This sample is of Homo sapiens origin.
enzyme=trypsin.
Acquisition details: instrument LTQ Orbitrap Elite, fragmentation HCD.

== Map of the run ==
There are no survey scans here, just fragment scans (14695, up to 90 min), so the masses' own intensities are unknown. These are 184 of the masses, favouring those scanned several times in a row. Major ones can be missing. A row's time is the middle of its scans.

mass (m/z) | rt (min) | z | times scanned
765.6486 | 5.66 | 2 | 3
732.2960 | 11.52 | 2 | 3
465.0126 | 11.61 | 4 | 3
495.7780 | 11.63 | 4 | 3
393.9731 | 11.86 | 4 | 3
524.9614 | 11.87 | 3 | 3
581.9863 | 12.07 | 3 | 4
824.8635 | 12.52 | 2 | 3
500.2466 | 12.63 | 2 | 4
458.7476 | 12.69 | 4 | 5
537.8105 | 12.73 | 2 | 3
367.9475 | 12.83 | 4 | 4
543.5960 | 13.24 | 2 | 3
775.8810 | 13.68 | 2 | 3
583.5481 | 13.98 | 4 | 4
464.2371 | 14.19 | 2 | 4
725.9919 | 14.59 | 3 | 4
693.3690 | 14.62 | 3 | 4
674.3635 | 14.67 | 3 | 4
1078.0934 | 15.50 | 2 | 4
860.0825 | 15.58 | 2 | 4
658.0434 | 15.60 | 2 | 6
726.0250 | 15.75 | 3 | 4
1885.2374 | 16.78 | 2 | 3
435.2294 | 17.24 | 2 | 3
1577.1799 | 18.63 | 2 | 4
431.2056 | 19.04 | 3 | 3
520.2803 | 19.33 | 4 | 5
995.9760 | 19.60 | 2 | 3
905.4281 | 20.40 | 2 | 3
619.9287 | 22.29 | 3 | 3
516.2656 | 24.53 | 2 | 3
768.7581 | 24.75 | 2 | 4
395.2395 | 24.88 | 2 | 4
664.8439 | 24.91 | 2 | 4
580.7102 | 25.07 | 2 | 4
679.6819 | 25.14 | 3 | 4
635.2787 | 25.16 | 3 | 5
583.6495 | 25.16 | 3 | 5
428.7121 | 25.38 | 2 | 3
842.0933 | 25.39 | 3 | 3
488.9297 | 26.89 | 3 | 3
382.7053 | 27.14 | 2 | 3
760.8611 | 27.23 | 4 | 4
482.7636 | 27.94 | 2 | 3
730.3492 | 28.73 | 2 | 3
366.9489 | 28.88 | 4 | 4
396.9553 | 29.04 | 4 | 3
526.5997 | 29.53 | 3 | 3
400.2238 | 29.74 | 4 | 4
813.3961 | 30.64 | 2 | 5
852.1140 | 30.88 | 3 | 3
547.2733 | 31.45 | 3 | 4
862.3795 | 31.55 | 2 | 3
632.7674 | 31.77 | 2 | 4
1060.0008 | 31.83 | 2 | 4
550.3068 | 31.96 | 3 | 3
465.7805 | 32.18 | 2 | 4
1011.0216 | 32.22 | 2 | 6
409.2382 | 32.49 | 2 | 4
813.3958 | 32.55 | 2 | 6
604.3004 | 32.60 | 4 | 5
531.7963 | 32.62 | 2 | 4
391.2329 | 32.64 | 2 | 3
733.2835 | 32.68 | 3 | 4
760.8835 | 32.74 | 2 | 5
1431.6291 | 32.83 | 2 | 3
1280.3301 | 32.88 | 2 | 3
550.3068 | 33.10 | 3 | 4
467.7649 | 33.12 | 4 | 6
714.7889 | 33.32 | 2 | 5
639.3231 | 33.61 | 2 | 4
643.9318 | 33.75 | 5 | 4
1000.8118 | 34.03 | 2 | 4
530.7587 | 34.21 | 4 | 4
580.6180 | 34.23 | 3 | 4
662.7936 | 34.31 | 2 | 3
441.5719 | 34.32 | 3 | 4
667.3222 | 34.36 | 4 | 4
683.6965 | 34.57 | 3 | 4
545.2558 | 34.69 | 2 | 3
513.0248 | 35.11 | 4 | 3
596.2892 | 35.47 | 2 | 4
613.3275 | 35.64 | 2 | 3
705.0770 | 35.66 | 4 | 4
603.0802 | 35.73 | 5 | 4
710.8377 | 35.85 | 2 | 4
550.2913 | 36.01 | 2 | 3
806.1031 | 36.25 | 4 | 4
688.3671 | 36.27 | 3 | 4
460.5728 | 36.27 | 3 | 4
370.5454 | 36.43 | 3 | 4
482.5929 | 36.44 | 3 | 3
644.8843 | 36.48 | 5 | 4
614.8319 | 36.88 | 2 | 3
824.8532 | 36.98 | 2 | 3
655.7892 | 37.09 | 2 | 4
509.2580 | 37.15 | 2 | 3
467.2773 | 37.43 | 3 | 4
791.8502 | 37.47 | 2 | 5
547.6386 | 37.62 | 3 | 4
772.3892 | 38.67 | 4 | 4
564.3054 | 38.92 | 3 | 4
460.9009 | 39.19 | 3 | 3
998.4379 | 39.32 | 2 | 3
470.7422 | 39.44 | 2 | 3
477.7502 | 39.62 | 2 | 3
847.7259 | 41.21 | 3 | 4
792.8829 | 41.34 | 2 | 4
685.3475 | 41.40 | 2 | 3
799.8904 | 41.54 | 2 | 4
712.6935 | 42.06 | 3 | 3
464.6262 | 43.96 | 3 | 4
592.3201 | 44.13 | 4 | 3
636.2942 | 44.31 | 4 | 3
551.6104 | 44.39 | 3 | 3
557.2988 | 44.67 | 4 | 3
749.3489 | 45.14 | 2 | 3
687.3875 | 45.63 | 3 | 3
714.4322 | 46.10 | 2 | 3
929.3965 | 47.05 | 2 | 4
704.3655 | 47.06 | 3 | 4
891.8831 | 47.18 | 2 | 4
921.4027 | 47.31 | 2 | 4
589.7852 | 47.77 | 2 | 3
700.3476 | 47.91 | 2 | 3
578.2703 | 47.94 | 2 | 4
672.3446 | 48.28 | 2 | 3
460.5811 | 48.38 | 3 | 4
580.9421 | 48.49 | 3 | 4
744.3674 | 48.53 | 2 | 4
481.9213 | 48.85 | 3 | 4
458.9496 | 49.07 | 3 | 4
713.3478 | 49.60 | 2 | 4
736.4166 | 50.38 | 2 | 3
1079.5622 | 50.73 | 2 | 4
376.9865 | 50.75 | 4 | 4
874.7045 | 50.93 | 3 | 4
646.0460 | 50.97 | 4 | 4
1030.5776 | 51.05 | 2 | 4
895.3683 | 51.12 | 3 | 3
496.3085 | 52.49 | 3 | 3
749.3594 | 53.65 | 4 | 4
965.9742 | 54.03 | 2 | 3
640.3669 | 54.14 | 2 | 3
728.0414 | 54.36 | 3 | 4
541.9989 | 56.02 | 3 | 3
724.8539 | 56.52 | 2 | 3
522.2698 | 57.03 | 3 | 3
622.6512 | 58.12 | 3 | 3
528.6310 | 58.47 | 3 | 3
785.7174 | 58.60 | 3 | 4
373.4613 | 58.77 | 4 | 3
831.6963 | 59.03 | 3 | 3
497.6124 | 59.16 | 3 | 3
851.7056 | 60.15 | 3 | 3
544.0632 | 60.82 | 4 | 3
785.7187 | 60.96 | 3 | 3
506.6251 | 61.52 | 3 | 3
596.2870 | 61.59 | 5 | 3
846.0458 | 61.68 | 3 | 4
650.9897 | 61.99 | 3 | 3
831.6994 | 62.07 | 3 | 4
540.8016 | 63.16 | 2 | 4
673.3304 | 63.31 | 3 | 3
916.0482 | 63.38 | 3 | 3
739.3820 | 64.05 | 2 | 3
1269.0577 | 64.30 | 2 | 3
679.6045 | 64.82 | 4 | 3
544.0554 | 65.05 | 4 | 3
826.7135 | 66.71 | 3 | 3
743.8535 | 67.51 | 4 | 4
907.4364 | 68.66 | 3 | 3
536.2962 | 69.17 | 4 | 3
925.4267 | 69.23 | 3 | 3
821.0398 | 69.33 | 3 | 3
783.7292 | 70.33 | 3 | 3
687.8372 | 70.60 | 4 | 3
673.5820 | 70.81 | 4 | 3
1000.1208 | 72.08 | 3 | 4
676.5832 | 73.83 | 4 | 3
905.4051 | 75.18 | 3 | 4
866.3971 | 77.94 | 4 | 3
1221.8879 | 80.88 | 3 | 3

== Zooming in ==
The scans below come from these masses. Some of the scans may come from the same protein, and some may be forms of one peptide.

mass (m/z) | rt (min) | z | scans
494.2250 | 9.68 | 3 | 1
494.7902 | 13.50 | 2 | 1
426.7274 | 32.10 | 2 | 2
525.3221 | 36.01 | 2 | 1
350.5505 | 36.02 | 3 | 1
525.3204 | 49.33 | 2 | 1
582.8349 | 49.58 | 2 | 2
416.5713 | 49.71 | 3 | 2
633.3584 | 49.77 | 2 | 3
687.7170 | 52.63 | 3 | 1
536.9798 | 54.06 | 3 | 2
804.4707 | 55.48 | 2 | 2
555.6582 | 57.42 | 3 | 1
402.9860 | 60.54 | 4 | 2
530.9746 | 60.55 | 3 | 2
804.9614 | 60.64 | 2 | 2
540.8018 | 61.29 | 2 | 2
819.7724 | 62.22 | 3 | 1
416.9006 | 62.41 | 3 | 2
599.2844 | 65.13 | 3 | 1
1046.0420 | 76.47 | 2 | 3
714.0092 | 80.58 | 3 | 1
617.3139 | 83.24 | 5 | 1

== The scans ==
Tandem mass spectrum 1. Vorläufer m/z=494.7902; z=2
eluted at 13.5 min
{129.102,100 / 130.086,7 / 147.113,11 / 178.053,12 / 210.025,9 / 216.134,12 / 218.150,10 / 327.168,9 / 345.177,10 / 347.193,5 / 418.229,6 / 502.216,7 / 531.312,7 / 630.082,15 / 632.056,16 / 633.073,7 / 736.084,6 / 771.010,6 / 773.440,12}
Peptide candidates:
1) KSIELAEAK, probability 0.98
Source protein: Immunoglobulin G-binding protein G (spg, P06654, Streptococcus sp.), a common contaminant
Matched peaks: 147.113 [y_1+] | 218.150 [y_2+] | 347.193 [y_3+] | 418.229 [y_4+] | 531.312 [y_5+] | 773.440 [y_7+] | 216.134 [b_2+] | 129.102 [y_1-H2O+] | 130.086 [y_1-NH3+]

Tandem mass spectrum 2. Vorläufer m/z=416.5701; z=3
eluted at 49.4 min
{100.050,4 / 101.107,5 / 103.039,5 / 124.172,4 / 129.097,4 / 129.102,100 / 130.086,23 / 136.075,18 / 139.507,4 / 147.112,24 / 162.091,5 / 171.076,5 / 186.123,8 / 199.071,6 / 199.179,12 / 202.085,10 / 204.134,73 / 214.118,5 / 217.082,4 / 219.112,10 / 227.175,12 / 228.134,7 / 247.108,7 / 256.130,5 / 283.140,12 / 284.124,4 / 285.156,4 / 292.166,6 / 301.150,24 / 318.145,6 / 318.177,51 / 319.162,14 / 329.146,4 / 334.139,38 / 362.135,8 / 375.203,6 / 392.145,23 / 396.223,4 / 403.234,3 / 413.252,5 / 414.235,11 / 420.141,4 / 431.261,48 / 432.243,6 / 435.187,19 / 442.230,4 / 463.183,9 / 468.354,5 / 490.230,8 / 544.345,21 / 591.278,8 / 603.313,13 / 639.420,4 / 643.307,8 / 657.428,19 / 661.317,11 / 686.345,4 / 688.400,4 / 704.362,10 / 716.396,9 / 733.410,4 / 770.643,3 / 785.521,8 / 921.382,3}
Peptide candidates:
1) TDT[-18.0106]YKLILNGK, probability 0.45
2) TD[-18.0106]TYKLILNGK, probability 0.25
3) T[-18.0106]DTYKLILNGK, probability 0.15
Source protein: Immunoglobulin G-binding protein G (spg, P06654, Streptococcus sp.), a common contaminant
Matched peaks (best match): 147.112 [y_1+] | 204.134 [y_2+] | 318.177 [y_3+] | 431.261 [y_4+] | 544.345 [y_5+] | 657.428 [y_6+] | 785.521 [y_7+] | 217.082 [b_2+] | 463.183 [b_4+] | 591.278 [b_5+] | 704.362 [b_6+] | 129.102 [y_1-H2O+] | 130.086 [y_1-NH3+] | 186.123 [y_2-H2O+] | 301.150 [y_3-NH3+] | 413.252 [y_4-H2O+] | 414.235 [y_4-NH3+] | 199.071 [b_2-H2O+] | 686.345 [b_6-H2O+] | 435.187 [a_4+] | 199.179 [int(LI-CO)] | 219.112 [int(T[-18.0106]Y-CO)] | 227.175 [int(LI)] | 228.134 [int(LN)] | 247.108 [int(T[-18.0106]Y)] | 285.156 [int(LNG)] | 292.166 [int(YK)] | 362.135 [int(DT[-18.0106]Y)] | 375.203 [int(T[-18.0106]YK)] | 468.354 [int(KLIL)] | 490.230 [int(DT[-18.0106]YK)] | 101.107 [imm(K)] | 136.075 [imm(Y)]

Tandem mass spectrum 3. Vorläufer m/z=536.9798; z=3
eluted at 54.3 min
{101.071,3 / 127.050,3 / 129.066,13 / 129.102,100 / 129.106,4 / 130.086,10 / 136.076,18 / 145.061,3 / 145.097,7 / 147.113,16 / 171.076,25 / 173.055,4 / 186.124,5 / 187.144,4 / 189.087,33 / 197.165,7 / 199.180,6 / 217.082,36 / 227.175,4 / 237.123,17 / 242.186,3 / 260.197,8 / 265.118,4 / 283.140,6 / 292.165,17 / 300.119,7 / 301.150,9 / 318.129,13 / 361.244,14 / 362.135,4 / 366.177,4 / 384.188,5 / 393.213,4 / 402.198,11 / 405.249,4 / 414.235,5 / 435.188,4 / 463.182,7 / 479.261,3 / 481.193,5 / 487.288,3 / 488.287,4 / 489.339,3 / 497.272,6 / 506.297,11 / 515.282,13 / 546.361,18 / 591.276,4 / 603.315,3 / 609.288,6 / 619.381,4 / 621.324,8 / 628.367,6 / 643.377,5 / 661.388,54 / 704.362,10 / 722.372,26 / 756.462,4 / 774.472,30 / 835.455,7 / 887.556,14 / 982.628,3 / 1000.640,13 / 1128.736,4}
Peptide candidates:
1) TDTYKLILN[+0.9840]GKTLK, probability 0.99
Source protein: Immunoglobulin G-binding protein G (spg, P06654, Streptococcus sp.), a common contaminant
Matched peaks: 147.113 [y_1+] | 260.197 [y_2+] | 361.244 [y_3+] | 489.339 [y_4+] | 546.361 [y_5+] | 661.388 [y_6+] | 774.472 [y_7+] | 887.556 [y_8+] | 1000.640 [y_9+] | 1128.736 [y_10+] | 217.082 [b_2+] | 318.129 [b_3+] | 481.193 [b_4+] | 609.288 [b_5+] | 722.372 [b_6+] | 835.455 [b_7+] | 129.102 [y_1-H2O+] | 130.086 [y_1-NH3+] | 242.186 [y_2-H2O+] | 643.377 [y_6-H2O+] | 756.462 [y_7-H2O+] | 982.628 [y_9-H2O+] | 300.119 [b_3-H2O+] | 463.182 [b_4-H2O+] | 591.276 [b_5-H2O+] | 704.362 [b_6-H2O+] | 189.087 [a_2+] | 145.061 [int(N[+0.9840]G-CO)] | 173.055 [int(N[+0.9840]G)] | 186.124 [int(GK)] | 199.180 [int(LI-CO)] | 227.175 [int(LI)] | 237.123 [int(TY-CO)] | 265.118 [int(TY)] | 292.165 [int(YK)] | 301.150 [int(N[+0.9840]GK)] | 393.213 [int(TYK)] | 402.198 [int(N[+0.9840]GKT)] | 405.249 [int(YKL)] | 414.235 [int(LN[+0.9840]GK)] | 506.297 [int(TYKL)] | 136.076 [imm(Y)]

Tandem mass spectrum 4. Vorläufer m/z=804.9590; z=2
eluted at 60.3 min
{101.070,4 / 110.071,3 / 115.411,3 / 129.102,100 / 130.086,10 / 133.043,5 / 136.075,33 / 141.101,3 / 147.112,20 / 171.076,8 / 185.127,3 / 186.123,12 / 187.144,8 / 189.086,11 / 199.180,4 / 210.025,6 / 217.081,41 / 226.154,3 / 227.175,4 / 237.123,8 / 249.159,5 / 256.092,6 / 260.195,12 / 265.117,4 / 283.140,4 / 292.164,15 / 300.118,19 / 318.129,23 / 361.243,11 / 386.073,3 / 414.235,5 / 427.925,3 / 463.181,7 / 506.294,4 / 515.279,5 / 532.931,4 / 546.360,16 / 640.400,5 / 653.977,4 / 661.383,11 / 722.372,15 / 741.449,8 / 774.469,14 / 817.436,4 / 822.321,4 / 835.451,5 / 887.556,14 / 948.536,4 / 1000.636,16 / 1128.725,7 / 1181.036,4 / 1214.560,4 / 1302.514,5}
The same neutral mass as scan 3, at another charge, but 6 min later. The peaks in common include that scan's y_2+, y_3+, y_5+, y_6+, y_7+, y_8+, y_9+ and y_10+.
Peptide candidates:
1) TDTYKLILN[+0.9840]GKTLK, probability 0.99
Source protein: Immunoglobulin G-binding protein G (spg, P06654, Streptococcus sp.), a common contaminant
Matched peaks: 147.112 [y_1+] | 260.195 [y_2+] | 361.243 [y_3+] | 546.360 [y_5+] | 661.383 [y_6+] | 774.469 [y_7+] | 887.556 [y_8+] | 1000.636 [y_9+] | 1128.725 [y_10+] | 217.081 [b_2+] | 318.129 [b_3+] | 722.372 [b_6+] | 835.451 [b_7+] | 948.536 [b_8+] | 129.102 [y_1-H2O+] | 130.086 [y_1-NH3+] | 300.118 [b_3-H2O+] | 463.181 [b_4-H2O+] | 817.436 [b_7-H2O+] | 189.086 [a_2+] | 186.123 [int(GK)] | 199.180 [int(LI-CO)] | 227.175 [int(LI)] | 237.123 [int(TY-CO)] | 265.117 [int(TY)] | 292.164 [int(YK)] | 414.235 [int(LN[+0.9840]GK)] | 506.294 [int(TYKL)] | 136.075 [imm(Y)]

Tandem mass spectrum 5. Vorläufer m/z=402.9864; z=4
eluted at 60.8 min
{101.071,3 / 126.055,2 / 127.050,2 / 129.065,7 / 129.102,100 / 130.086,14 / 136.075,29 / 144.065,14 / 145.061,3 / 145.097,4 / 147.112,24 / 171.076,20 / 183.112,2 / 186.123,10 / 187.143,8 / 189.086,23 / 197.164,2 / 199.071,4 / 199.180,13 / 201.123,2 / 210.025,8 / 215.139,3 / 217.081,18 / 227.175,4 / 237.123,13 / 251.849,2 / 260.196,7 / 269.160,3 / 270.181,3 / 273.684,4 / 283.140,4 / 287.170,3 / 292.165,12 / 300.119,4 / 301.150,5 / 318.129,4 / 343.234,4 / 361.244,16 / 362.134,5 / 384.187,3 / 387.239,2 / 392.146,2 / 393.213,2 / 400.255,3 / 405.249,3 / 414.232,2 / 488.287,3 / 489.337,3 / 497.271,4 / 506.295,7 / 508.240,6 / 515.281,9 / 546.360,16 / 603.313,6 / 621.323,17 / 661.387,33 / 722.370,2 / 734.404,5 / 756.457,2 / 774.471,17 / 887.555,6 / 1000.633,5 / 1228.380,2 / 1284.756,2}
Same neutral mass as scan 3, at another charge, but 6 min later. Shared peaks include scan 3's y_2+, y_3+, y_4+, y_5+, y_6+, y_7+, y_8+ and y_9+.
Peptide candidates:
1) TDTYKLILN[+0.9840]GKTLK, probability 0.99
Source protein: Immunoglobulin G-binding protein G (spg, P06654, Streptococcus sp.), a common contaminant
Matched peaks: 147.112 [y_1+] | 260.196 [y_2+] | 361.244 [y_3+] | 489.337 [y_4+] | 546.360 [y_5+] | 273.684 [y_5++] | 661.387 [y_6+] | 774.471 [y_7+] | 887.555 [y_8+] | 1000.633 [y_9+] | 217.081 [b_2+] | 318.129 [b_3+] | 722.370 [b_6+] | 129.102 [y_1-H2O+] | 130.086 [y_1-NH3+] | 343.234 [y_3-H2O+] | 756.457 [y_7-H2O+] | 199.071 [b_2-H2O+] | 300.119 [b_3-H2O+] | 189.086 [a_2+] | 186.123 [int(GK)] | 187.143 [int(TL-CO)] | 199.180 [int(LI-CO)] | 215.139 [int(TL)] | 227.175 [int(LI)] | 269.160 [int(GKT-H2O)] | 287.170 [int(GKT)] | 292.165 [int(YK)] | 301.150 [int(N[+0.9840]GK)] | 393.213 [int(TYK)] | 400.255 [int(GKTL)] | 405.249 [int(YKL)] | 414.232 [int(LN[+0.9840]GK)] | 506.295 [int(TYKL)] | 508.240 [int(DTYK)] | 136.075 [imm(Y)]

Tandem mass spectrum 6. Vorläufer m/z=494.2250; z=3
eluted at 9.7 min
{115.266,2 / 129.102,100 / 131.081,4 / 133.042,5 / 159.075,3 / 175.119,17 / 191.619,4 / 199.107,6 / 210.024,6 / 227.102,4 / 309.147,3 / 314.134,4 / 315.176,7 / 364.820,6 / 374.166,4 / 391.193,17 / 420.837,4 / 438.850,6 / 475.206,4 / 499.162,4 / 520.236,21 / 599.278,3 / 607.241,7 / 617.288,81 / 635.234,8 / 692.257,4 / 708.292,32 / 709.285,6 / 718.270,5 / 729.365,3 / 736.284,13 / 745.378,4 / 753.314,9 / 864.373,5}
Peptide candidates:
1) GTRC[+57.0215]C[+57.0215]TKPESER, probability 0.99
Source protein: Albumin (ALB, P02769, Bos taurus), a common contaminant
Matched peaks: 175.119 [y_1+] | 391.193 [y_3+] | 520.236 [y_4+] | 617.288 [y_5+] | 309.147 [y_5++] | 745.378 [y_6+] | 159.075 [b_2+] | 315.176 [b_3+] | 475.206 [b_4+] | 635.234 [b_5+] | 736.284 [b_6+] | 864.373 [b_7+] | 374.166 [y_3-NH3+] | 599.278 [y_5-H2O+] | 718.270 [b_6-H2O+] | 131.081 [a_2+] | 607.241 [a_5+] | 708.292 [a_6+] | 199.107 [int(PE-CO)] | 227.102 [int(PE)] | 314.134 [int(PES)] | 133.042 [imm(C(cam))]

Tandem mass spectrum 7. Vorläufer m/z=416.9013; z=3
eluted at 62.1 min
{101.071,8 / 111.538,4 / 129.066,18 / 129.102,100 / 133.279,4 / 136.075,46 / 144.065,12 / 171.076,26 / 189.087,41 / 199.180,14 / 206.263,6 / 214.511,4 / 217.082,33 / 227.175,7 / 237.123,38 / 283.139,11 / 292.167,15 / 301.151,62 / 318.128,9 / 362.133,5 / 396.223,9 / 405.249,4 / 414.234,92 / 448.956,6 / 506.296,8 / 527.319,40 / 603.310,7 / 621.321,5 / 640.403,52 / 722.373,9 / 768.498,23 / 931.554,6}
Relative to scan 4, the neutral mass is about 360.22 Da lighter. Recurring here: scan 4's b_2+, b_3+ and b_6+. Shifted by that mass: that scan's y_9+ to 640.403 (y_6+ here), y_10+ to 768.498 (y_7+ here).
Peptide candidates:
1) TDTYKLILN[-17.0265]GK, probability 0.75
Source protein: Immunoglobulin G-binding protein G (spg, P06654, Streptococcus sp.), a common contaminant, if the peptide is right
Matched peaks: 301.151 [y_3+] | 414.234 [y_4+] | 527.319 [y_5+] | 640.403 [y_6+] | 768.498 [y_7+] | 931.554 [y_8+] | 217.082 [b_2+] | 318.128 [b_3+] | 722.373 [b_6+] | 129.102 [y_1-H2O+] | 283.139 [y_3-H2O+] | 396.223 [y_4-H2O+] | 189.087 [a_2+] | 199.180 [int(LI-CO)] | 227.175 [int(LI)] | 292.167 [int(YK)] | 405.249 [int(YKL)] | 506.296 [int(TYKL)] | 136.075 [imm(Y)]

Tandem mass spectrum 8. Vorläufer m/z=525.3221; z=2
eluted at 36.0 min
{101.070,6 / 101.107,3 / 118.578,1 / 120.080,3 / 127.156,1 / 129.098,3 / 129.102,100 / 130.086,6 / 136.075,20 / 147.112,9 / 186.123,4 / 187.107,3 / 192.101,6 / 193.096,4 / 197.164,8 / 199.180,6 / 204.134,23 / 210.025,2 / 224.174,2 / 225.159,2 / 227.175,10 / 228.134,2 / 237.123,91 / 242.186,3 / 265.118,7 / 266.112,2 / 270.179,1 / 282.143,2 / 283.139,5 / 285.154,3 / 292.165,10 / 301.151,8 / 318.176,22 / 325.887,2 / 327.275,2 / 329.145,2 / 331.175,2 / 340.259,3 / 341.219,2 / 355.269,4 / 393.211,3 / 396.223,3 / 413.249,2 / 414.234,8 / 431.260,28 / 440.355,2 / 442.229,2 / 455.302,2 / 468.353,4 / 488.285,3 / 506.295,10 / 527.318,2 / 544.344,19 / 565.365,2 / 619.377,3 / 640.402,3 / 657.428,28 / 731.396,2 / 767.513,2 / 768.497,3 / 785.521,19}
Peptide candidates:
1) TYKLILNGK, probability 0.99
Source protein: Immunoglobulin G-binding protein G (spg, P06654, Streptococcus sp.), a common contaminant
Matched peaks: 147.112 [y_1+] | 204.134 [y_2+] | 318.176 [y_3+] | 431.260 [y_4+] | 544.344 [y_5+] | 657.428 [y_6+] | 785.521 [y_7+] | 265.118 [b_2+] | 393.211 [b_3+] | 506.295 [b_4+] | 619.377 [b_5+] | 129.102 [y_1-H2O+] | 130.086 [y_1-NH3+] | 186.123 [y_2-H2O+] | 187.107 [y_2-NH3+] | 301.151 [y_3-NH3+] | 413.249 [y_4-H2O+] | 414.234 [y_4-NH3+] | 527.318 [y_5-NH3+] | 640.402 [y_6-NH3+] | 768.497 [y_7-NH3+] | 488.285 [b_4-H2O+] | 237.123 [a_2+] | 199.180 [int(LI-CO)] | 227.175 [int(LI)] | 228.134 [int(LN)] | 242.186 [int(KL)] | 285.154 [int(LNG)] | 292.165 [int(YK)] | 340.259 [int(LIL)] | 341.219 [int(ILN)] | 355.269 [int(KLI)] | 468.353 [int(KLIL)] | 101.107 [imm(K)] | 136.075 [imm(Y)]

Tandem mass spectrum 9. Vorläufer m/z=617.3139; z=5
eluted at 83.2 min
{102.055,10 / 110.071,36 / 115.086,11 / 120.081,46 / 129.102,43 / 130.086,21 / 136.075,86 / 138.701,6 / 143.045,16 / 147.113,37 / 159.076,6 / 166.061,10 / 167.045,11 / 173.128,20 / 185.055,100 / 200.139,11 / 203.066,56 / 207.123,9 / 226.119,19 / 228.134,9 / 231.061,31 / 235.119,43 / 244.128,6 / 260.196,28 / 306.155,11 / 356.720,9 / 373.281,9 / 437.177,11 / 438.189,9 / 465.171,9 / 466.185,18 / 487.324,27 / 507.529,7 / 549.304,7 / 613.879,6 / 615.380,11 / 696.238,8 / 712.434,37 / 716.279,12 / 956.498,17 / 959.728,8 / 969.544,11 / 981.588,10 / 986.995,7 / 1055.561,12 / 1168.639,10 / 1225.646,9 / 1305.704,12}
Peptide candidates:
1) DDPHAC[+57.0215]YSTVFDKLKHLVDEPQNLIK, probability 0.99
Source protein: Albumin (ALB, P02769, Bos taurus), a common contaminant
Matched peaks: 147.113 [y_1+] | 260.196 [y_2+] | 373.281 [y_3+] | 487.324 [y_4+] | 615.380 [y_5+] | 712.434 [y_6+] | 356.720 [y_6++] | 956.498 [y_8+] | 1055.561 [y_9+] | 1305.704 [y_11+] | 231.061 [b_2+] | 465.171 [b_4+] | 696.238 [b_6+] | 129.102 [y_1-H2O+] | 130.086 [y_1-NH3+] | 203.066 [a_2+] | 437.177 [a_4+] | 200.139 [int(NL-CO)] | 207.123 [int(PH-CO)] | 226.119 [int(PQ)] | 228.134 [int(NL)] | 235.119 [int(PH)] | 244.128 [int(DK)] | 306.155 [int(PHA)] | 466.185 [int(PHAC[+57.0215])] | 716.279 [int(PHAC[+57.0215]YS)] | 102.055 [imm(E)] | 110.071 [imm(H)] | 120.081 [imm(F)] | 136.075 [imm(Y)]

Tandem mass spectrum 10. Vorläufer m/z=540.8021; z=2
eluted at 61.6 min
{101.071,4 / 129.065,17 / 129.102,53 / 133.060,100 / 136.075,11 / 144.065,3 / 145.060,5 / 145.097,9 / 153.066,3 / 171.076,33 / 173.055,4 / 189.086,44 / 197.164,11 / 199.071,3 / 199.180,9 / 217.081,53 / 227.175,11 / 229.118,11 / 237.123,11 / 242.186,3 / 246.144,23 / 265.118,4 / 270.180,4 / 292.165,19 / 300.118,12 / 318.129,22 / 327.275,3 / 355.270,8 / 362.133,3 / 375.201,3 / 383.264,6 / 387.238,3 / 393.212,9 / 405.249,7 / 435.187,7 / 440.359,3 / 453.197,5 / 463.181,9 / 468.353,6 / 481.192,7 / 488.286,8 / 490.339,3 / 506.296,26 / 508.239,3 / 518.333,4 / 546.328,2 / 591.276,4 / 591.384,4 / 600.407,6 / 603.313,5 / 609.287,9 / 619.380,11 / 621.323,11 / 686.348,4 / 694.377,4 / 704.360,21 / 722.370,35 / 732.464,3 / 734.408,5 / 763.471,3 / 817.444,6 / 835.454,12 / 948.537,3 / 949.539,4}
Against scan 4, this peptide measures about 528.31 Da lighter. Shared peaks include scan 4's b_2+, b_3+, b_6+, b_7+ and b_8+. Shifted by that mass: scan 4's y_10+ to 600.407 (y_5+ here).
Peptide candidates:
1) TDTYKLILN, probability 0.99
Source protein: Immunoglobulin G-binding protein G (spg, P06654, Streptococcus sp.), a common contaminant
Matched peaks: 133.060 [y_1+] | 246.144 [y_2+] | 600.407 [y_5+] | 763.471 [y_6+] | 217.081 [b_2+] | 318.129 [b_3+] | 481.192 [b_4+] | 609.287 [b_5+] | 722.370 [b_6+] | 835.454 [b_7+] | 948.537 [b_8+] | 229.118 [y_2-NH3+] | 199.071 [b_2-H2O+] | 300.118 [b_3-H2O+] | 463.181 [b_4-H2O+] | 591.276 [b_5-H2O+] | 704.360 [b_6-H2O+] | 817.444 [b_7-H2O+] | 189.086 [a_2+] | 453.197 [a_4+] | 694.377 [a_6+] | 199.180 [int(LI-CO)] | 227.175 [int(LI)] | 237.123 [int(TY-CO)] | 242.186 [int(KL)] | 265.118 [int(TY)] | 292.165 [int(YK)] | 355.270 [int(KLI)] | 375.201 [int(TYK-H2O)] | 393.212 [int(TYK)] | 405.249 [int(YKL)] | 468.353 [int(KLIL)] | 506.296 [int(TYKL)] | 508.239 [int(DTYK)] | 518.333 [int(YKLI)] | 136.075 [imm(Y)]

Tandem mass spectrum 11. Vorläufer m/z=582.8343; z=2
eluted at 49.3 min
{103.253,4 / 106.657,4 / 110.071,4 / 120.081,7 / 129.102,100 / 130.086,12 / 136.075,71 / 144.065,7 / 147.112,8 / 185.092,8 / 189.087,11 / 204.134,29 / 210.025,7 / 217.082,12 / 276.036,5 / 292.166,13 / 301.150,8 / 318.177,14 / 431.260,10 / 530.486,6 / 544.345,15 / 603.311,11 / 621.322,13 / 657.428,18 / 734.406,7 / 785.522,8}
Compared with scan 8, this peptide measures about 115.02 Da heavier. Shared peaks include scan 8's y_1+, y_2+, y_3+, y_4+, y_5+, y_6+ and y_7+. Shifted by that mass: scan 8's b_4+ to 621.322 (b_5+ here), b_5+ to 734.406 (b_6+ here).
Peptide candidates:
1) DTYKLILNGK, probability 0.99
Source protein: Immunoglobulin G-binding protein G (spg, P06654, Streptococcus sp.), a common contaminant
Matched peaks: 147.112 [y_1+] | 204.134 [y_2+] | 318.177 [y_3+] | 431.260 [y_4+] | 544.345 [y_5+] | 657.428 [y_6+] | 785.522 [y_7+] | 217.082 [b_2+] | 621.322 [b_5+] | 734.406 [b_6+] | 129.102 [y_1-H2O+] | 130.086 [y_1-NH3+] | 301.150 [y_3-NH3+] | 603.311 [b_5-H2O+] | 189.087 [a_2+] | 292.166 [int(YK)] | 136.075 [imm(Y)]

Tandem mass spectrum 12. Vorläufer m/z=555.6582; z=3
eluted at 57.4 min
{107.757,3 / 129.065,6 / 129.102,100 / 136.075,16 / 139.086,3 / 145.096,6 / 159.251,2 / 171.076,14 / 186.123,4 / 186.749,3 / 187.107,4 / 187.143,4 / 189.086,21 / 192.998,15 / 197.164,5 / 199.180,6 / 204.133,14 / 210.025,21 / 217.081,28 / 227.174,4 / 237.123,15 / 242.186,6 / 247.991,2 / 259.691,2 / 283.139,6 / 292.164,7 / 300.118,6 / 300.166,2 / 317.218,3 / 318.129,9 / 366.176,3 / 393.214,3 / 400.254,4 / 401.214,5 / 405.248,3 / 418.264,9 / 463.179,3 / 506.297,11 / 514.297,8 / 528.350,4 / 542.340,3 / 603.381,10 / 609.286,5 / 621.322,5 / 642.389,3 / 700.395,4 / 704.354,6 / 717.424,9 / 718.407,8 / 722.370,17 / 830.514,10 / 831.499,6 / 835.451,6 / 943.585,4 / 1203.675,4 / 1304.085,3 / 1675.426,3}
Peptide candidates: unknown

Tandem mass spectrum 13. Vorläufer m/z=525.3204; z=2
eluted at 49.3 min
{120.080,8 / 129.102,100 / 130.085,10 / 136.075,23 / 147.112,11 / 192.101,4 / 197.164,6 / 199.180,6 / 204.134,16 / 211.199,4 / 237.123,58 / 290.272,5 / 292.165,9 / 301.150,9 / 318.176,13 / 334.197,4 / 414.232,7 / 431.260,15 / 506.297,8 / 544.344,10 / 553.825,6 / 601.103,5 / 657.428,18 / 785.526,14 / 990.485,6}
The same precursor as scan 8, but 13 min later. The peaks in common include scan 8's b_4+, y_1+, y_2+, y_3+, y_4+, y_5+, y_6+ and y_7+.
Peptide candidates:
1) TYKLILNGK, probability 0.99
Source protein: Immunoglobulin G-binding protein G (spg, P06654, Streptococcus sp.), a common contaminant
Matched peaks: 147.112 [y_1+] | 204.134 [y_2+] | 318.176 [y_3+] | 431.260 [y_4+] | 544.344 [y_5+] | 657.428 [y_6+] | 785.526 [y_7+] | 506.297 [b_4+] | 129.102 [y_1-H2O+] | 130.085 [y_1-NH3+] | 301.150 [y_3-NH3+] | 414.232 [y_4-NH3+] | 237.123 [a_2+] | 292.165 [int(YK)] | 136.075 [imm(Y)]

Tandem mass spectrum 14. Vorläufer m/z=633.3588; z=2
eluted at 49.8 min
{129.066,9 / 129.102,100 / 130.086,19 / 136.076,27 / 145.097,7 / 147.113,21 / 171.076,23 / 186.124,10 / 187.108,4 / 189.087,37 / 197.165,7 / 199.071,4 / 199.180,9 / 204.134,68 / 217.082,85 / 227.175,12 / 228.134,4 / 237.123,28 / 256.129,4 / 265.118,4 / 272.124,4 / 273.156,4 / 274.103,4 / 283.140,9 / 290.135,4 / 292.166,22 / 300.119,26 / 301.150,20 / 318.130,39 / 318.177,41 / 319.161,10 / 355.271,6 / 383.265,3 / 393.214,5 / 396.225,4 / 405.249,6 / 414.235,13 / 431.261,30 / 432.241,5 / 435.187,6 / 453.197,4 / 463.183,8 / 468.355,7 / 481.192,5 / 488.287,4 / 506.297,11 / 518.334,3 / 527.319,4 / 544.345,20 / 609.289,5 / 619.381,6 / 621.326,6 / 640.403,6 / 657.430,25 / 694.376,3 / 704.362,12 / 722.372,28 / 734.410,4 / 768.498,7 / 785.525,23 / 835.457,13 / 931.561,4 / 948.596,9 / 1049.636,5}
Compared with scan 11, the neutral mass is about 101.05 Da heavier. Recurring here: that scan's y_1+, y_2+, y_3+, y_4+, y_5+, y_6+ and y_7+. Shifted by that mass: scan 11's b_2+ to 318.130 (b_3+ here), b_5+ to 722.372 (b_6+ here), b_6+ to 835.457 (b_7+ here).
Peptide candidates:
1) TDTYKLILNGK, probability 0.99
Source protein: Immunoglobulin G-binding protein G (spg, P06654, Streptococcus sp.), a common contaminant
Matched peaks: 147.113 [y_1+] | 204.134 [y_2+] | 318.177 [y_3+] | 431.261 [y_4+] | 544.345 [y_5+] | 657.430 [y_6+] | 785.525 [y_7+] | 948.596 [y_8+] | 1049.636 [y_9+] | 217.082 [b_2+] | 318.130 [b_3+] | 481.192 [b_4+] | 609.289 [b_5+] | 722.372 [b_6+] | 835.457 [b_7+] | 129.102 [y_1-H2O+] | 130.086 [y_1-NH3+] | 186.124 [y_2-H2O+] | 187.108 [y_2-NH3+] | 301.150 [y_3-NH3+] | 414.235 [y_4-NH3+] | 527.319 [y_5-NH3+] | 640.403 [y_6-NH3+] | 768.498 [y_7-NH3+] | 931.561 [y_8-NH3+] | 199.071 [b_2-H2O+] | 300.119 [b_3-H2O+] | 463.183 [b_4-H2O+] | 704.362 [b_6-H2O+] | 189.087 [a_2+] | 290.135 [a_3+] | 453.197 [a_4+] | 694.376 [a_6+] | 199.180 [int(LI-CO)] | 227.175 [int(LI)] | 228.134 [int(LN)] | 237.123 [int(TY-CO)] | 265.118 [int(TY)] | 292.166 [int(YK)] | 355.271 [int(KLI)] | 393.214 [int(TYK)] | 405.249 [int(YKL)] | 468.355 [int(KLIL)] | 506.297 [int(TYKL)] | 518.334 [int(YKLI)] | 136.076 [imm(Y)]

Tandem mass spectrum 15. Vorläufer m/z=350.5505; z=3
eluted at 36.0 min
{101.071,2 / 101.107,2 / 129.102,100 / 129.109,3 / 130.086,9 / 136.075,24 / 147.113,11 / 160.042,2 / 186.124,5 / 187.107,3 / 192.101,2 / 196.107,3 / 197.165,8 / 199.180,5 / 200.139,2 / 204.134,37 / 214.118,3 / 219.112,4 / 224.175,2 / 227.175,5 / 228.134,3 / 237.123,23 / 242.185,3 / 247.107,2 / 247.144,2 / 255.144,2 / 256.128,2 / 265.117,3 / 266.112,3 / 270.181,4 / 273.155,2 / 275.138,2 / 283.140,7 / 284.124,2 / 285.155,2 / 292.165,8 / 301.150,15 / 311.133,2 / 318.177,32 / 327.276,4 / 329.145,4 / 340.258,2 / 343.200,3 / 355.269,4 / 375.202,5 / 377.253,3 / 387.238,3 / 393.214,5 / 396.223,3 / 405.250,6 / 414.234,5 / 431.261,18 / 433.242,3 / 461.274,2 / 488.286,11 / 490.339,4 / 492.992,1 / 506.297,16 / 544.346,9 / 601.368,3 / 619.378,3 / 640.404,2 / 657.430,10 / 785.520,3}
The same neutral mass as scan 8, in a different charge state and at about the same time. Recurring here: scan 8's b_5+, y_1+, y_2+, y_3+, y_4+, y_5+, y_6+ and y_7+.
Peptide candidates:
1) TYKLILNGK, probability 0.99
Source protein: Immunoglobulin G-binding protein G (spg, P06654, Streptococcus sp.), a common contaminant
Matched peaks: 147.113 [y_1+] | 204.134 [y_2+] | 318.177 [y_3+] | 431.261 [y_4+] | 544.346 [y_5+] | 657.430 [y_6+] | 785.520 [y_7+] | 265.117 [b_2+] | 393.214 [b_3+] | 506.297 [b_4+] | 619.378 [b_5+] | 129.102 [y_1-H2O+] | 130.086 [y_1-NH3+] | 186.124 [y_2-H2O+] | 187.107 [y_2-NH3+] | 301.150 [y_3-NH3+] | 414.234 [y_4-NH3+] | 640.404 [y_6-NH3+] | 247.107 [b_2-H2O+] | 375.202 [b_3-H2O+] | 488.286 [b_4-H2O+] | 601.368 [b_5-H2O+] | 237.123 [a_2+] | 199.180 [int(LI-CO)] | 200.139 [int(LN-CO)] | 227.175 [int(LI)] | 228.134 [int(LN)] | 242.185 [int(KL)] | 285.155 [int(LNG)] | 292.165 [int(YK)] | 340.258 [int(LIL)] | 355.269 [int(KLI)] | 405.250 [int(YKL)] | 101.107 [imm(K)] | 136.075 [imm(Y)]

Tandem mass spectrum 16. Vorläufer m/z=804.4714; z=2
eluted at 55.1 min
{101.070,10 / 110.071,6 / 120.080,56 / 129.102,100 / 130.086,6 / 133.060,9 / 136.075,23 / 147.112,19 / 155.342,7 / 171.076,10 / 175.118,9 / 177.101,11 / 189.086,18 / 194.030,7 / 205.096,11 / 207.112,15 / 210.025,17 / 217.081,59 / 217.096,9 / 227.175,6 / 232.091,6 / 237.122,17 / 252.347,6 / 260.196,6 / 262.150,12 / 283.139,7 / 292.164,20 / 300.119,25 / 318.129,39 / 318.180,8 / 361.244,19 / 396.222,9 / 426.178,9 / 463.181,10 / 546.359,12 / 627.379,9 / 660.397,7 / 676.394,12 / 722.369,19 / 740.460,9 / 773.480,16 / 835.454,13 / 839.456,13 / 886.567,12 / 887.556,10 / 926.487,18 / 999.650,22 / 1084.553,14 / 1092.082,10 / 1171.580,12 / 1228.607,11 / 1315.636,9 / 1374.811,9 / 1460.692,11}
Relative to scan 4, this peptide measures about 0.98 Da lighter. The peaks in common include scan 4's b_2+, b_3+, b_6+, b_7+, y_1+, y_2+, y_3+ and y_5+. Moved by the same mass: scan 4's y_6+ to 660.397, y_7+ to 773.480, y_8+ to 886.567, y_9+ to 999.650.
Peptide candidates:
1) TDTYKLILNGKTLK, probability 0.99
Source protein: Immunoglobulin G-binding protein G (spg, P06654, Streptococcus sp.), a common contaminant
Matched peaks: 147.112 [y_1+] | 260.196 [y_2+] | 361.244 [y_3+] | 546.359 [y_5+] | 660.397 [y_6+] | 773.480 [y_7+] | 886.567 [y_8+] | 999.650 [y_9+] | 217.081 [b_2+] | 318.129 [b_3+] | 722.369 [b_6+] | 835.454 [b_7+] | 129.102 [y_1-H2O+] | 130.086 [y_1-NH3+] | 300.119 [b_3-H2O+] | 463.181 [b_4-H2O+] | 189.086 [a_2+] | 136.075 [imm(Y)]

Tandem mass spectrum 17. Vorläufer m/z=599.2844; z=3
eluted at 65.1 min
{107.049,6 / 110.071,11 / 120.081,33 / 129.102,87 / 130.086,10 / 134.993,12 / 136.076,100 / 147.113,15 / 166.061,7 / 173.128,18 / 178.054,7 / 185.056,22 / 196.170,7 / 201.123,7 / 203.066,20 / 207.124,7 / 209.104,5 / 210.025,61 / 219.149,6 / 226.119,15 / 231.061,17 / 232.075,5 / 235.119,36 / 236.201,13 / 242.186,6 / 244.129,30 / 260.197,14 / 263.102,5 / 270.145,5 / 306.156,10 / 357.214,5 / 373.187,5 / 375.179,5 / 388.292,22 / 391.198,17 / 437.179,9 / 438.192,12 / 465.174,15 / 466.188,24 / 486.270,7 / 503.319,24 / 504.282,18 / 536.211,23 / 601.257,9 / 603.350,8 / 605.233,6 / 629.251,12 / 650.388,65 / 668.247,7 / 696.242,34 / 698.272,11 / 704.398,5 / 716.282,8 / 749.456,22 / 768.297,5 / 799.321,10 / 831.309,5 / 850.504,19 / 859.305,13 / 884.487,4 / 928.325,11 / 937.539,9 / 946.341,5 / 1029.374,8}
Compared with scan 9, this peptide measures about 1286.70 Da lighter. Recurring here: scan 9's b_2+, b_4+, b_6+, y_1+ and y_2+.
Peptide candidates:
1) DDPHAC[+57.0215]YSTVFDKLK, probability 0.99
Source protein: Albumin (ALB, P02769, Bos taurus), a common contaminant
Matched peaks: 147.113 [y_1+] | 260.197 [y_2+] | 388.292 [y_3+] | 503.319 [y_4+] | 650.388 [y_5+] | 749.456 [y_6+] | 850.504 [y_7+] | 937.539 [y_8+] | 231.061 [b_2+] | 465.174 [b_4+] | 536.211 [b_5+] | 696.242 [b_6+] | 859.305 [b_7+] | 946.341 [b_8+] | 129.102 [y_1-H2O+] | 130.086 [y_1-NH3+] | 242.186 [y_2-H2O+] | 928.325 [b_8-H2O+] | 1029.374 [b_9-H2O+] | 203.066 [a_2+] | 437.179 [a_4+] | 668.247 [a_6+] | 831.309 [a_7+] | 173.128 [int(TV-CO)] | 201.123 [int(TV)] | 207.124 [int(PH-CO)] | 209.104 [int(HA)] | 232.075 [int(AC[+57.0215])] | 235.119 [int(PH)] | 244.129 [int(DK)] | 263.102 [int(FD)] | 306.156 [int(PHA)] | 357.214 [int(DKL)] | 391.198 [int(FDK)] | 466.188 [int(PHAC[+57.0215])] | 504.282 [int(FDKL)] | 629.251 [int(PHAC[+57.0215]Y)] | 716.282 [int(PHAC[+57.0215]YS)] | 110.071 [imm(H)] | 120.081 [imm(F)] | 136.076 [imm(Y)]

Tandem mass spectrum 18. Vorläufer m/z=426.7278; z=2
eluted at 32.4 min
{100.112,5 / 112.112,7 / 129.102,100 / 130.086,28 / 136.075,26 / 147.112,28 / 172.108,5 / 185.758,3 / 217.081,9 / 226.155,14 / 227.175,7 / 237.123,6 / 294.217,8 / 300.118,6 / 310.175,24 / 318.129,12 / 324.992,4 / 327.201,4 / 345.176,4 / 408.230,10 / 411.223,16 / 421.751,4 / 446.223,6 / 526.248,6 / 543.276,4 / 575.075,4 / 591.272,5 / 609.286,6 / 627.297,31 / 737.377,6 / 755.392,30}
Peptide candidates:
1) PKTDTYK, probability 0.99
Source protein: Immunoglobulin G-binding protein G (spg, P06654, Streptococcus sp.), a common contaminant
Matched peaks: 147.112 [y_1+] | 310.175 [y_2+] | 411.223 [y_3+] | 526.248 [y_4+] | 627.297 [y_5+] | 755.392 [y_6+] | 226.155 [b_2+] | 327.201 [b_3+] | 543.276 [b_5+] | 129.102 [y_1-H2O+] | 130.086 [y_1-NH3+] | 609.286 [y_5-H2O+] | 737.377 [y_6-H2O+] | 217.081 [int(TD)] | 300.118 [int(TDT-H2O)] | 318.129 [int(TDT)] | 345.176 [int(KTD)] | 446.223 [int(KTDT)] | 136.075 [imm(Y)]

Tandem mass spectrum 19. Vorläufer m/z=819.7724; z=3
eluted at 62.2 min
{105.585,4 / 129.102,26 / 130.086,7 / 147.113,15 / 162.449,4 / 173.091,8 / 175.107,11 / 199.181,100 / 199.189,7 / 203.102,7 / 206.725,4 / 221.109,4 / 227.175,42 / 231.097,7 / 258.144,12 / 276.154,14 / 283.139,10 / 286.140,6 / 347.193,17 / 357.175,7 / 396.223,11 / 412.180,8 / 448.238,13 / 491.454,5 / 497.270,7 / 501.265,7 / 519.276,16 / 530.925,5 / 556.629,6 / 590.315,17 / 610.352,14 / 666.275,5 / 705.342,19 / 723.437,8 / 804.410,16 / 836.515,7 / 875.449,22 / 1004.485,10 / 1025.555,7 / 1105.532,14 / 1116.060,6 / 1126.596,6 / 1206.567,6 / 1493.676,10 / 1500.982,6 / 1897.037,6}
Peptide candidates:
1) LILN[-17.0265]GKTLKGETTTEAVDAATAEK, probability 0.70
Source protein: Immunoglobulin G-binding protein G (spg, P06654, Streptococcus sp.), a common contaminant, if the peptide is right
Matched peaks: 147.113 [y_1+] | 276.154 [y_2+] | 347.193 [y_3+] | 448.238 [y_4+] | 519.276 [y_5+] | 590.315 [y_6+] | 705.342 [y_7+] | 804.410 [y_8+] | 875.449 [y_9+] | 1004.485 [y_10+] | 1105.532 [y_11+] | 1206.567 [y_12+] | 1493.676 [y_15+] | 1116.060 [y_22++] | 227.175 [b_2+] | 723.437 [b_7+] | 836.515 [b_8+] | 129.102 [y_1-H2O+] | 130.086 [y_1-NH3+] | 258.144 [y_2-H2O+] | 501.265 [y_5-H2O+] | 199.181 [a_2+] | 173.091 [int(AT)] | 175.107 [int(TT-CO)] | 203.102 [int(TT)] | 231.097 [int(ET)] | 283.139 [int(N[-17.0265]GK)] | 286.140 [int(AVD)] | 357.175 [int(AVDA)] | 396.223 [int(LN[-17.0265]GK)]

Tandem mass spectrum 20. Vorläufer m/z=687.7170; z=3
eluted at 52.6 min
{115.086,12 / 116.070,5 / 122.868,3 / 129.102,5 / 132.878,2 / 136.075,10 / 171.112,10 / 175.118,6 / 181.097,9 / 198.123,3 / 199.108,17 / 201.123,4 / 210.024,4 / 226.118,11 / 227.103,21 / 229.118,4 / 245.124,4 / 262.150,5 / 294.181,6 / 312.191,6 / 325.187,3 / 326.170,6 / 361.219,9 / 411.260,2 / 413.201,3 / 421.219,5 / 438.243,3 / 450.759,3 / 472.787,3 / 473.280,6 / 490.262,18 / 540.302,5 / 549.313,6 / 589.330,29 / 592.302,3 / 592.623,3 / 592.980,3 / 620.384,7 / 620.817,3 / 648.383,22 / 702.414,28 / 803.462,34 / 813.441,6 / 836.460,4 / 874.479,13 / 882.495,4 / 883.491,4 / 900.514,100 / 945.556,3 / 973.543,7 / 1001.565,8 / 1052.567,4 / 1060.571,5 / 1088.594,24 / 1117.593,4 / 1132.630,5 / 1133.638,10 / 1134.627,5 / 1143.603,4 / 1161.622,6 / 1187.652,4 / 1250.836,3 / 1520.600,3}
Peptide candidates:
1) YTRKVPQ[+0.9840]VSTPTLVEVSR, probability 0.95
Source protein: Albumin (ALB, P02769, Bos taurus), a common contaminant
Matched peaks: 175.118 [y_1+] | 262.150 [y_2+] | 361.219 [y_3+] | 490.262 [y_4+] | 589.330 [y_5+] | 702.414 [y_6+] | 803.462 [y_7+] | 900.514 [y_8+] | 450.759 [y_8++] | 1001.565 [y_9+] | 1088.594 [y_10+] | 1187.652 [y_11+] | 421.219 [b_3+] | 549.313 [b_4+] | 648.383 [b_5+] | 874.479 [b_7+] | 973.543 [b_8+] | 1060.571 [b_9+] | 1161.622 [b_10+] | 245.124 [y_2-NH3+] | 882.495 [y_8-H2O+] | 883.491 [y_8-NH3+] | 1143.603 [b_10-H2O+] | 620.384 [a_5+] | 945.556 [a_8+] | 171.112 [int(TP-CO)] | 181.097 [int(TP-H2O)] | 199.108 [int(TP)] | 201.123 [int(Q[+0.9840]V-CO)] | 227.103 [int(PQ[+0.9840])] | 229.118 [int(Q[+0.9840]V)] | 294.181 [int(PTL-H2O)] | 312.191 [int(PTL)] | 326.170 [int(VPQ[+0.9840])] | 411.260 [int(PTLV)] | 413.201 [int(PQ[+0.9840]VS)] | 540.302 [int(PTLVE)] | 136.075 [imm(Y)]

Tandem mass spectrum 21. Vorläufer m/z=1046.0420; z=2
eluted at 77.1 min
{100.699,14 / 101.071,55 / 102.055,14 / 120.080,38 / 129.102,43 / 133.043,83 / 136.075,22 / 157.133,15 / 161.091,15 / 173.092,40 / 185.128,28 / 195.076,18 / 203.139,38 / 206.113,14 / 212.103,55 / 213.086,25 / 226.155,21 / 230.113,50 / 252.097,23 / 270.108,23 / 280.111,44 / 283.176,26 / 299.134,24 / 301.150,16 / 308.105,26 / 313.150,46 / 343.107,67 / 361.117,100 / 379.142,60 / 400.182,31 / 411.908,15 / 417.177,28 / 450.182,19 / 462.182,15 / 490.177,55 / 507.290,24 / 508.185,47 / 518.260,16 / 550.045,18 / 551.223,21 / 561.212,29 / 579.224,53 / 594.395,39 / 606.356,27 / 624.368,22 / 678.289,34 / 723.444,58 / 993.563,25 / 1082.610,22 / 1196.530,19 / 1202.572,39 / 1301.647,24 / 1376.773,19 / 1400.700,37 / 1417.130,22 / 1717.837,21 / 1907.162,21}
Peptide candidates:
1) EAC[+57.0215]FAVEGPKLVVSTQTALA, probability 0.90
Source protein: Albumin (ALB, P02769, Bos taurus), a common contaminant
Matched peaks: 203.139 [y_2+] | 361.117 [b_3+] | 508.185 [b_4+] | 579.224 [b_5+] | 678.289 [b_6+] | 1202.572 [b_11+] | 1301.647 [b_12+] | 1400.700 [b_13+] | 185.128 [y_2-H2O+] | 343.107 [b_3-H2O+] | 490.177 [b_4-H2O+] | 561.212 [b_5-H2O+] | 102.055 [a_1+] | 173.092 [a_2+] | 551.223 [a_5+] | 283.176 [int(GPK)] | 301.150 [int(QTA)] | 379.142 [int(AC[+57.0215]F)] | 450.182 [int(AC[+57.0215]FA)] | 101.071 [imm(Q)] | 120.080 [imm(F)] | 133.043 [imm(C(cam))]

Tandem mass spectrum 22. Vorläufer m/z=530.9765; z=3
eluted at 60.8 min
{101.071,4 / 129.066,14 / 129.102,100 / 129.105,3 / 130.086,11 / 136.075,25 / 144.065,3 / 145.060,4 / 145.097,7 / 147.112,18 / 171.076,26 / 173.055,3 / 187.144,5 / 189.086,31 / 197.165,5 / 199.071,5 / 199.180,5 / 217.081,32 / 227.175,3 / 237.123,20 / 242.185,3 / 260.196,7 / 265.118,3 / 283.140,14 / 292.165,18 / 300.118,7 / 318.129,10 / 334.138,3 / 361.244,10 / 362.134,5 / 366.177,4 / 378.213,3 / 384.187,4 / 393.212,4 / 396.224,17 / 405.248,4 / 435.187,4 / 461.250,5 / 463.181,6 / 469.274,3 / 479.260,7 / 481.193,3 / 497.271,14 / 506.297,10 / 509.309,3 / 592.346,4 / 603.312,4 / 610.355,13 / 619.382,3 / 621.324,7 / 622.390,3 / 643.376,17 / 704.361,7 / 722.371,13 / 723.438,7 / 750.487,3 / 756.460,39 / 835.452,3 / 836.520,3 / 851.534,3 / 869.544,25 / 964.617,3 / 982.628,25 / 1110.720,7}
Relative to scan 16, the neutral mass is about 17.02 Da lighter. Shared peaks include that scan's b_2+, b_3+, b_6+, b_7+, y_1+, y_2+ and y_3+. Moved by the same mass: that scan's y_6+ to 643.376, y_7+ to 756.460, y_8+ to 869.544, y_9+ to 982.628.
Peptide candidates:
1) TDTYKLILN[-17.0265]GKTLK, probability 0.70
Source protein: Immunoglobulin G-binding protein G (spg, P06654, Streptococcus sp.), a common contaminant, if the peptide is right
Matched peaks: 147.112 [y_1+] | 260.196 [y_2+] | 361.244 [y_3+] | 643.376 [y_6+] | 756.460 [y_7+] | 869.544 [y_8+] | 982.628 [y_9+] | 1110.720 [y_10+] | 217.081 [b_2+] | 318.129 [b_3+] | 481.193 [b_4+] | 722.371 [b_6+] | 835.452 [b_7+] | 129.102 [y_1-H2O+] | 130.086 [y_1-NH3+] | 242.185 [y_2-H2O+] | 851.534 [y_8-H2O+] | 964.617 [y_9-H2O+] | 199.071 [b_2-H2O+] | 300.118 [b_3-H2O+] | 463.181 [b_4-H2O+] | 704.361 [b_6-H2O+] | 189.086 [a_2+] | 199.180 [int(LI-CO)] | 227.175 [int(LI)] | 237.123 [int(TY-CO)] | 265.118 [int(TY)] | 283.140 [int(N[-17.0265]GK)] | 292.165 [int(YK)] | 384.187 [int(N[-17.0265]GKT)] | 393.212 [int(TYK)] | 396.224 [int(LN[-17.0265]GK)] | 405.248 [int(YKL)] | 506.297 [int(TYKL)] | 136.075 [imm(Y)]

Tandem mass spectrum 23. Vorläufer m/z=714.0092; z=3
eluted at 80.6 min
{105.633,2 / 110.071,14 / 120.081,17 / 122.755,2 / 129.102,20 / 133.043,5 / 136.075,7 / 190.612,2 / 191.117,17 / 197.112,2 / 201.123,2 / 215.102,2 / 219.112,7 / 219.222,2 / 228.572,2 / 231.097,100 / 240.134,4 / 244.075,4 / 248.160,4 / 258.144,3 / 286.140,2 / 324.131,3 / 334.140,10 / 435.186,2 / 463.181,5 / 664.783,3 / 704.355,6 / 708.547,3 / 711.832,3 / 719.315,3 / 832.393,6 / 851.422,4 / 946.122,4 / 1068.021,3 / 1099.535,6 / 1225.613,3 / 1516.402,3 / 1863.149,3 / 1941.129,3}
Peptide candidates:
1) AFDEKLFTFHADIC[+57.0215]TLPD, probability 0.90
Source protein: Albumin (ALB, P02769, Bos taurus), a common contaminant
Matched peaks: 231.097 [y_2+] | 219.112 [b_2+] | 334.140 [b_3+] | 463.181 [b_4+] | 704.355 [b_6+] | 851.422 [b_7+] | 1099.535 [b_9+] | 711.832 [b_12++] | 191.117 [a_2+] | 435.186 [a_4+] | 240.134 [int(EK-H2O)] | 258.144 [int(EK)] | 324.131 [int(HAD)] | 110.071 [imm(H)] | 120.081 [imm(F)] | 133.043 [imm(C(cam))]

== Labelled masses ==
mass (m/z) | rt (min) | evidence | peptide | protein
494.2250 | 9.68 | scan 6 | GTRC[+57.0215]C[+57.0215]TKPESER | ALB of Bos taurus, a contaminant
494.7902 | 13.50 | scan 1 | KSIELAEAK | spg of Streptococcus sp., a contaminant
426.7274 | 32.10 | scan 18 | PKTDTYK | spg of Streptococcus sp., a contaminant
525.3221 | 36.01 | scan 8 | TYKLILNGK | spg of Streptococcus sp., a contaminant
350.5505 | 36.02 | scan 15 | TYKLILNGK | spg of Streptococcus sp., a contaminant
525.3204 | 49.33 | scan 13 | TYKLILNGK | spg of Streptococcus sp., a contaminant
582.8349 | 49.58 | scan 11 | DTYKLILNGK | spg of Streptococcus sp., a contaminant
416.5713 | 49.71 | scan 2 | TDT[-18.0106]YKLILNGK (site uncertain) | spg of Streptococcus sp., a contaminant
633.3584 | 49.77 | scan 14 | TDTYKLILNGK | spg of Streptococcus sp., a contaminant
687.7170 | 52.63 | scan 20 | YTRKVPQ[+0.9840]VSTPTLVEVSR | ALB of Bos taurus, a contaminant
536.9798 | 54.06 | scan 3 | TDTYKLILN[+0.9840]GKTLK | spg of Streptococcus sp., a contaminant
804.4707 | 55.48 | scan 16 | TDTYKLILNGKTLK | spg of Streptococcus sp., a contaminant
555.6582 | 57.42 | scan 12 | unassigned | -
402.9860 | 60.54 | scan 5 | TDTYKLILN[+0.9840]GKTLK | spg of Streptococcus sp., a contaminant
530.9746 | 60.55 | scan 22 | TDTYKLILN[-17.0265]GKTLK (uncertain) | spg of Streptococcus sp., a contaminant, if the peptide is right
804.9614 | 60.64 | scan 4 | TDTYKLILN[+0.9840]GKTLK | spg of Streptococcus sp., a contaminant
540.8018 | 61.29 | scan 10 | TDTYKLILN | spg of Streptococcus sp., a contaminant
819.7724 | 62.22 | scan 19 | LILN[-17.0265]GKTLKGETTTEAVDAATAEK (uncertain) | spg of Streptococcus sp., a contaminant, if the peptide is right
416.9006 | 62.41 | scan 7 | TDTYKLILN[-17.0265]GK (uncertain) | spg of Streptococcus sp., a contaminant, if the peptide is right
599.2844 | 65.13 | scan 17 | DDPHAC[+57.0215]YSTVFDKLK | ALB of Bos taurus, a contaminant
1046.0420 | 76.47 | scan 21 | EAC[+57.0215]FAVEGPKLVVSTQTALA | ALB of Bos taurus, a contaminant
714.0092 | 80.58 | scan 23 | AFDEKLFTFHADIC[+57.0215]TLPD | ALB of Bos taurus, a contaminant
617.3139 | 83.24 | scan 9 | DDPHAC[+57.0215]YSTVFDKLKHLVDEPQNLIK | ALB of Bos taurus, a contaminant

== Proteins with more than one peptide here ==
- Scans 1, 2, 3, 4, 5, 8, 10, 11, 13, 14, 15, 16 and 18: 7 peptides of Immunoglobulin G-binding protein G (spg, P06654, Streptococcus sp.), a common contaminant. These scans cover residues 175-183 and 224-239 of its 448 residues. Scans 7, 19 and 22 may belong here too.
- Scans 6, 9, 17, 20, 21 and 23: 6 peptides of Albumin (ALB, P02769, Bos taurus), a common contaminant. These scans cover residues 387-412, 434-451, 457-468, 524-541 and 588-607 of its 607 residues.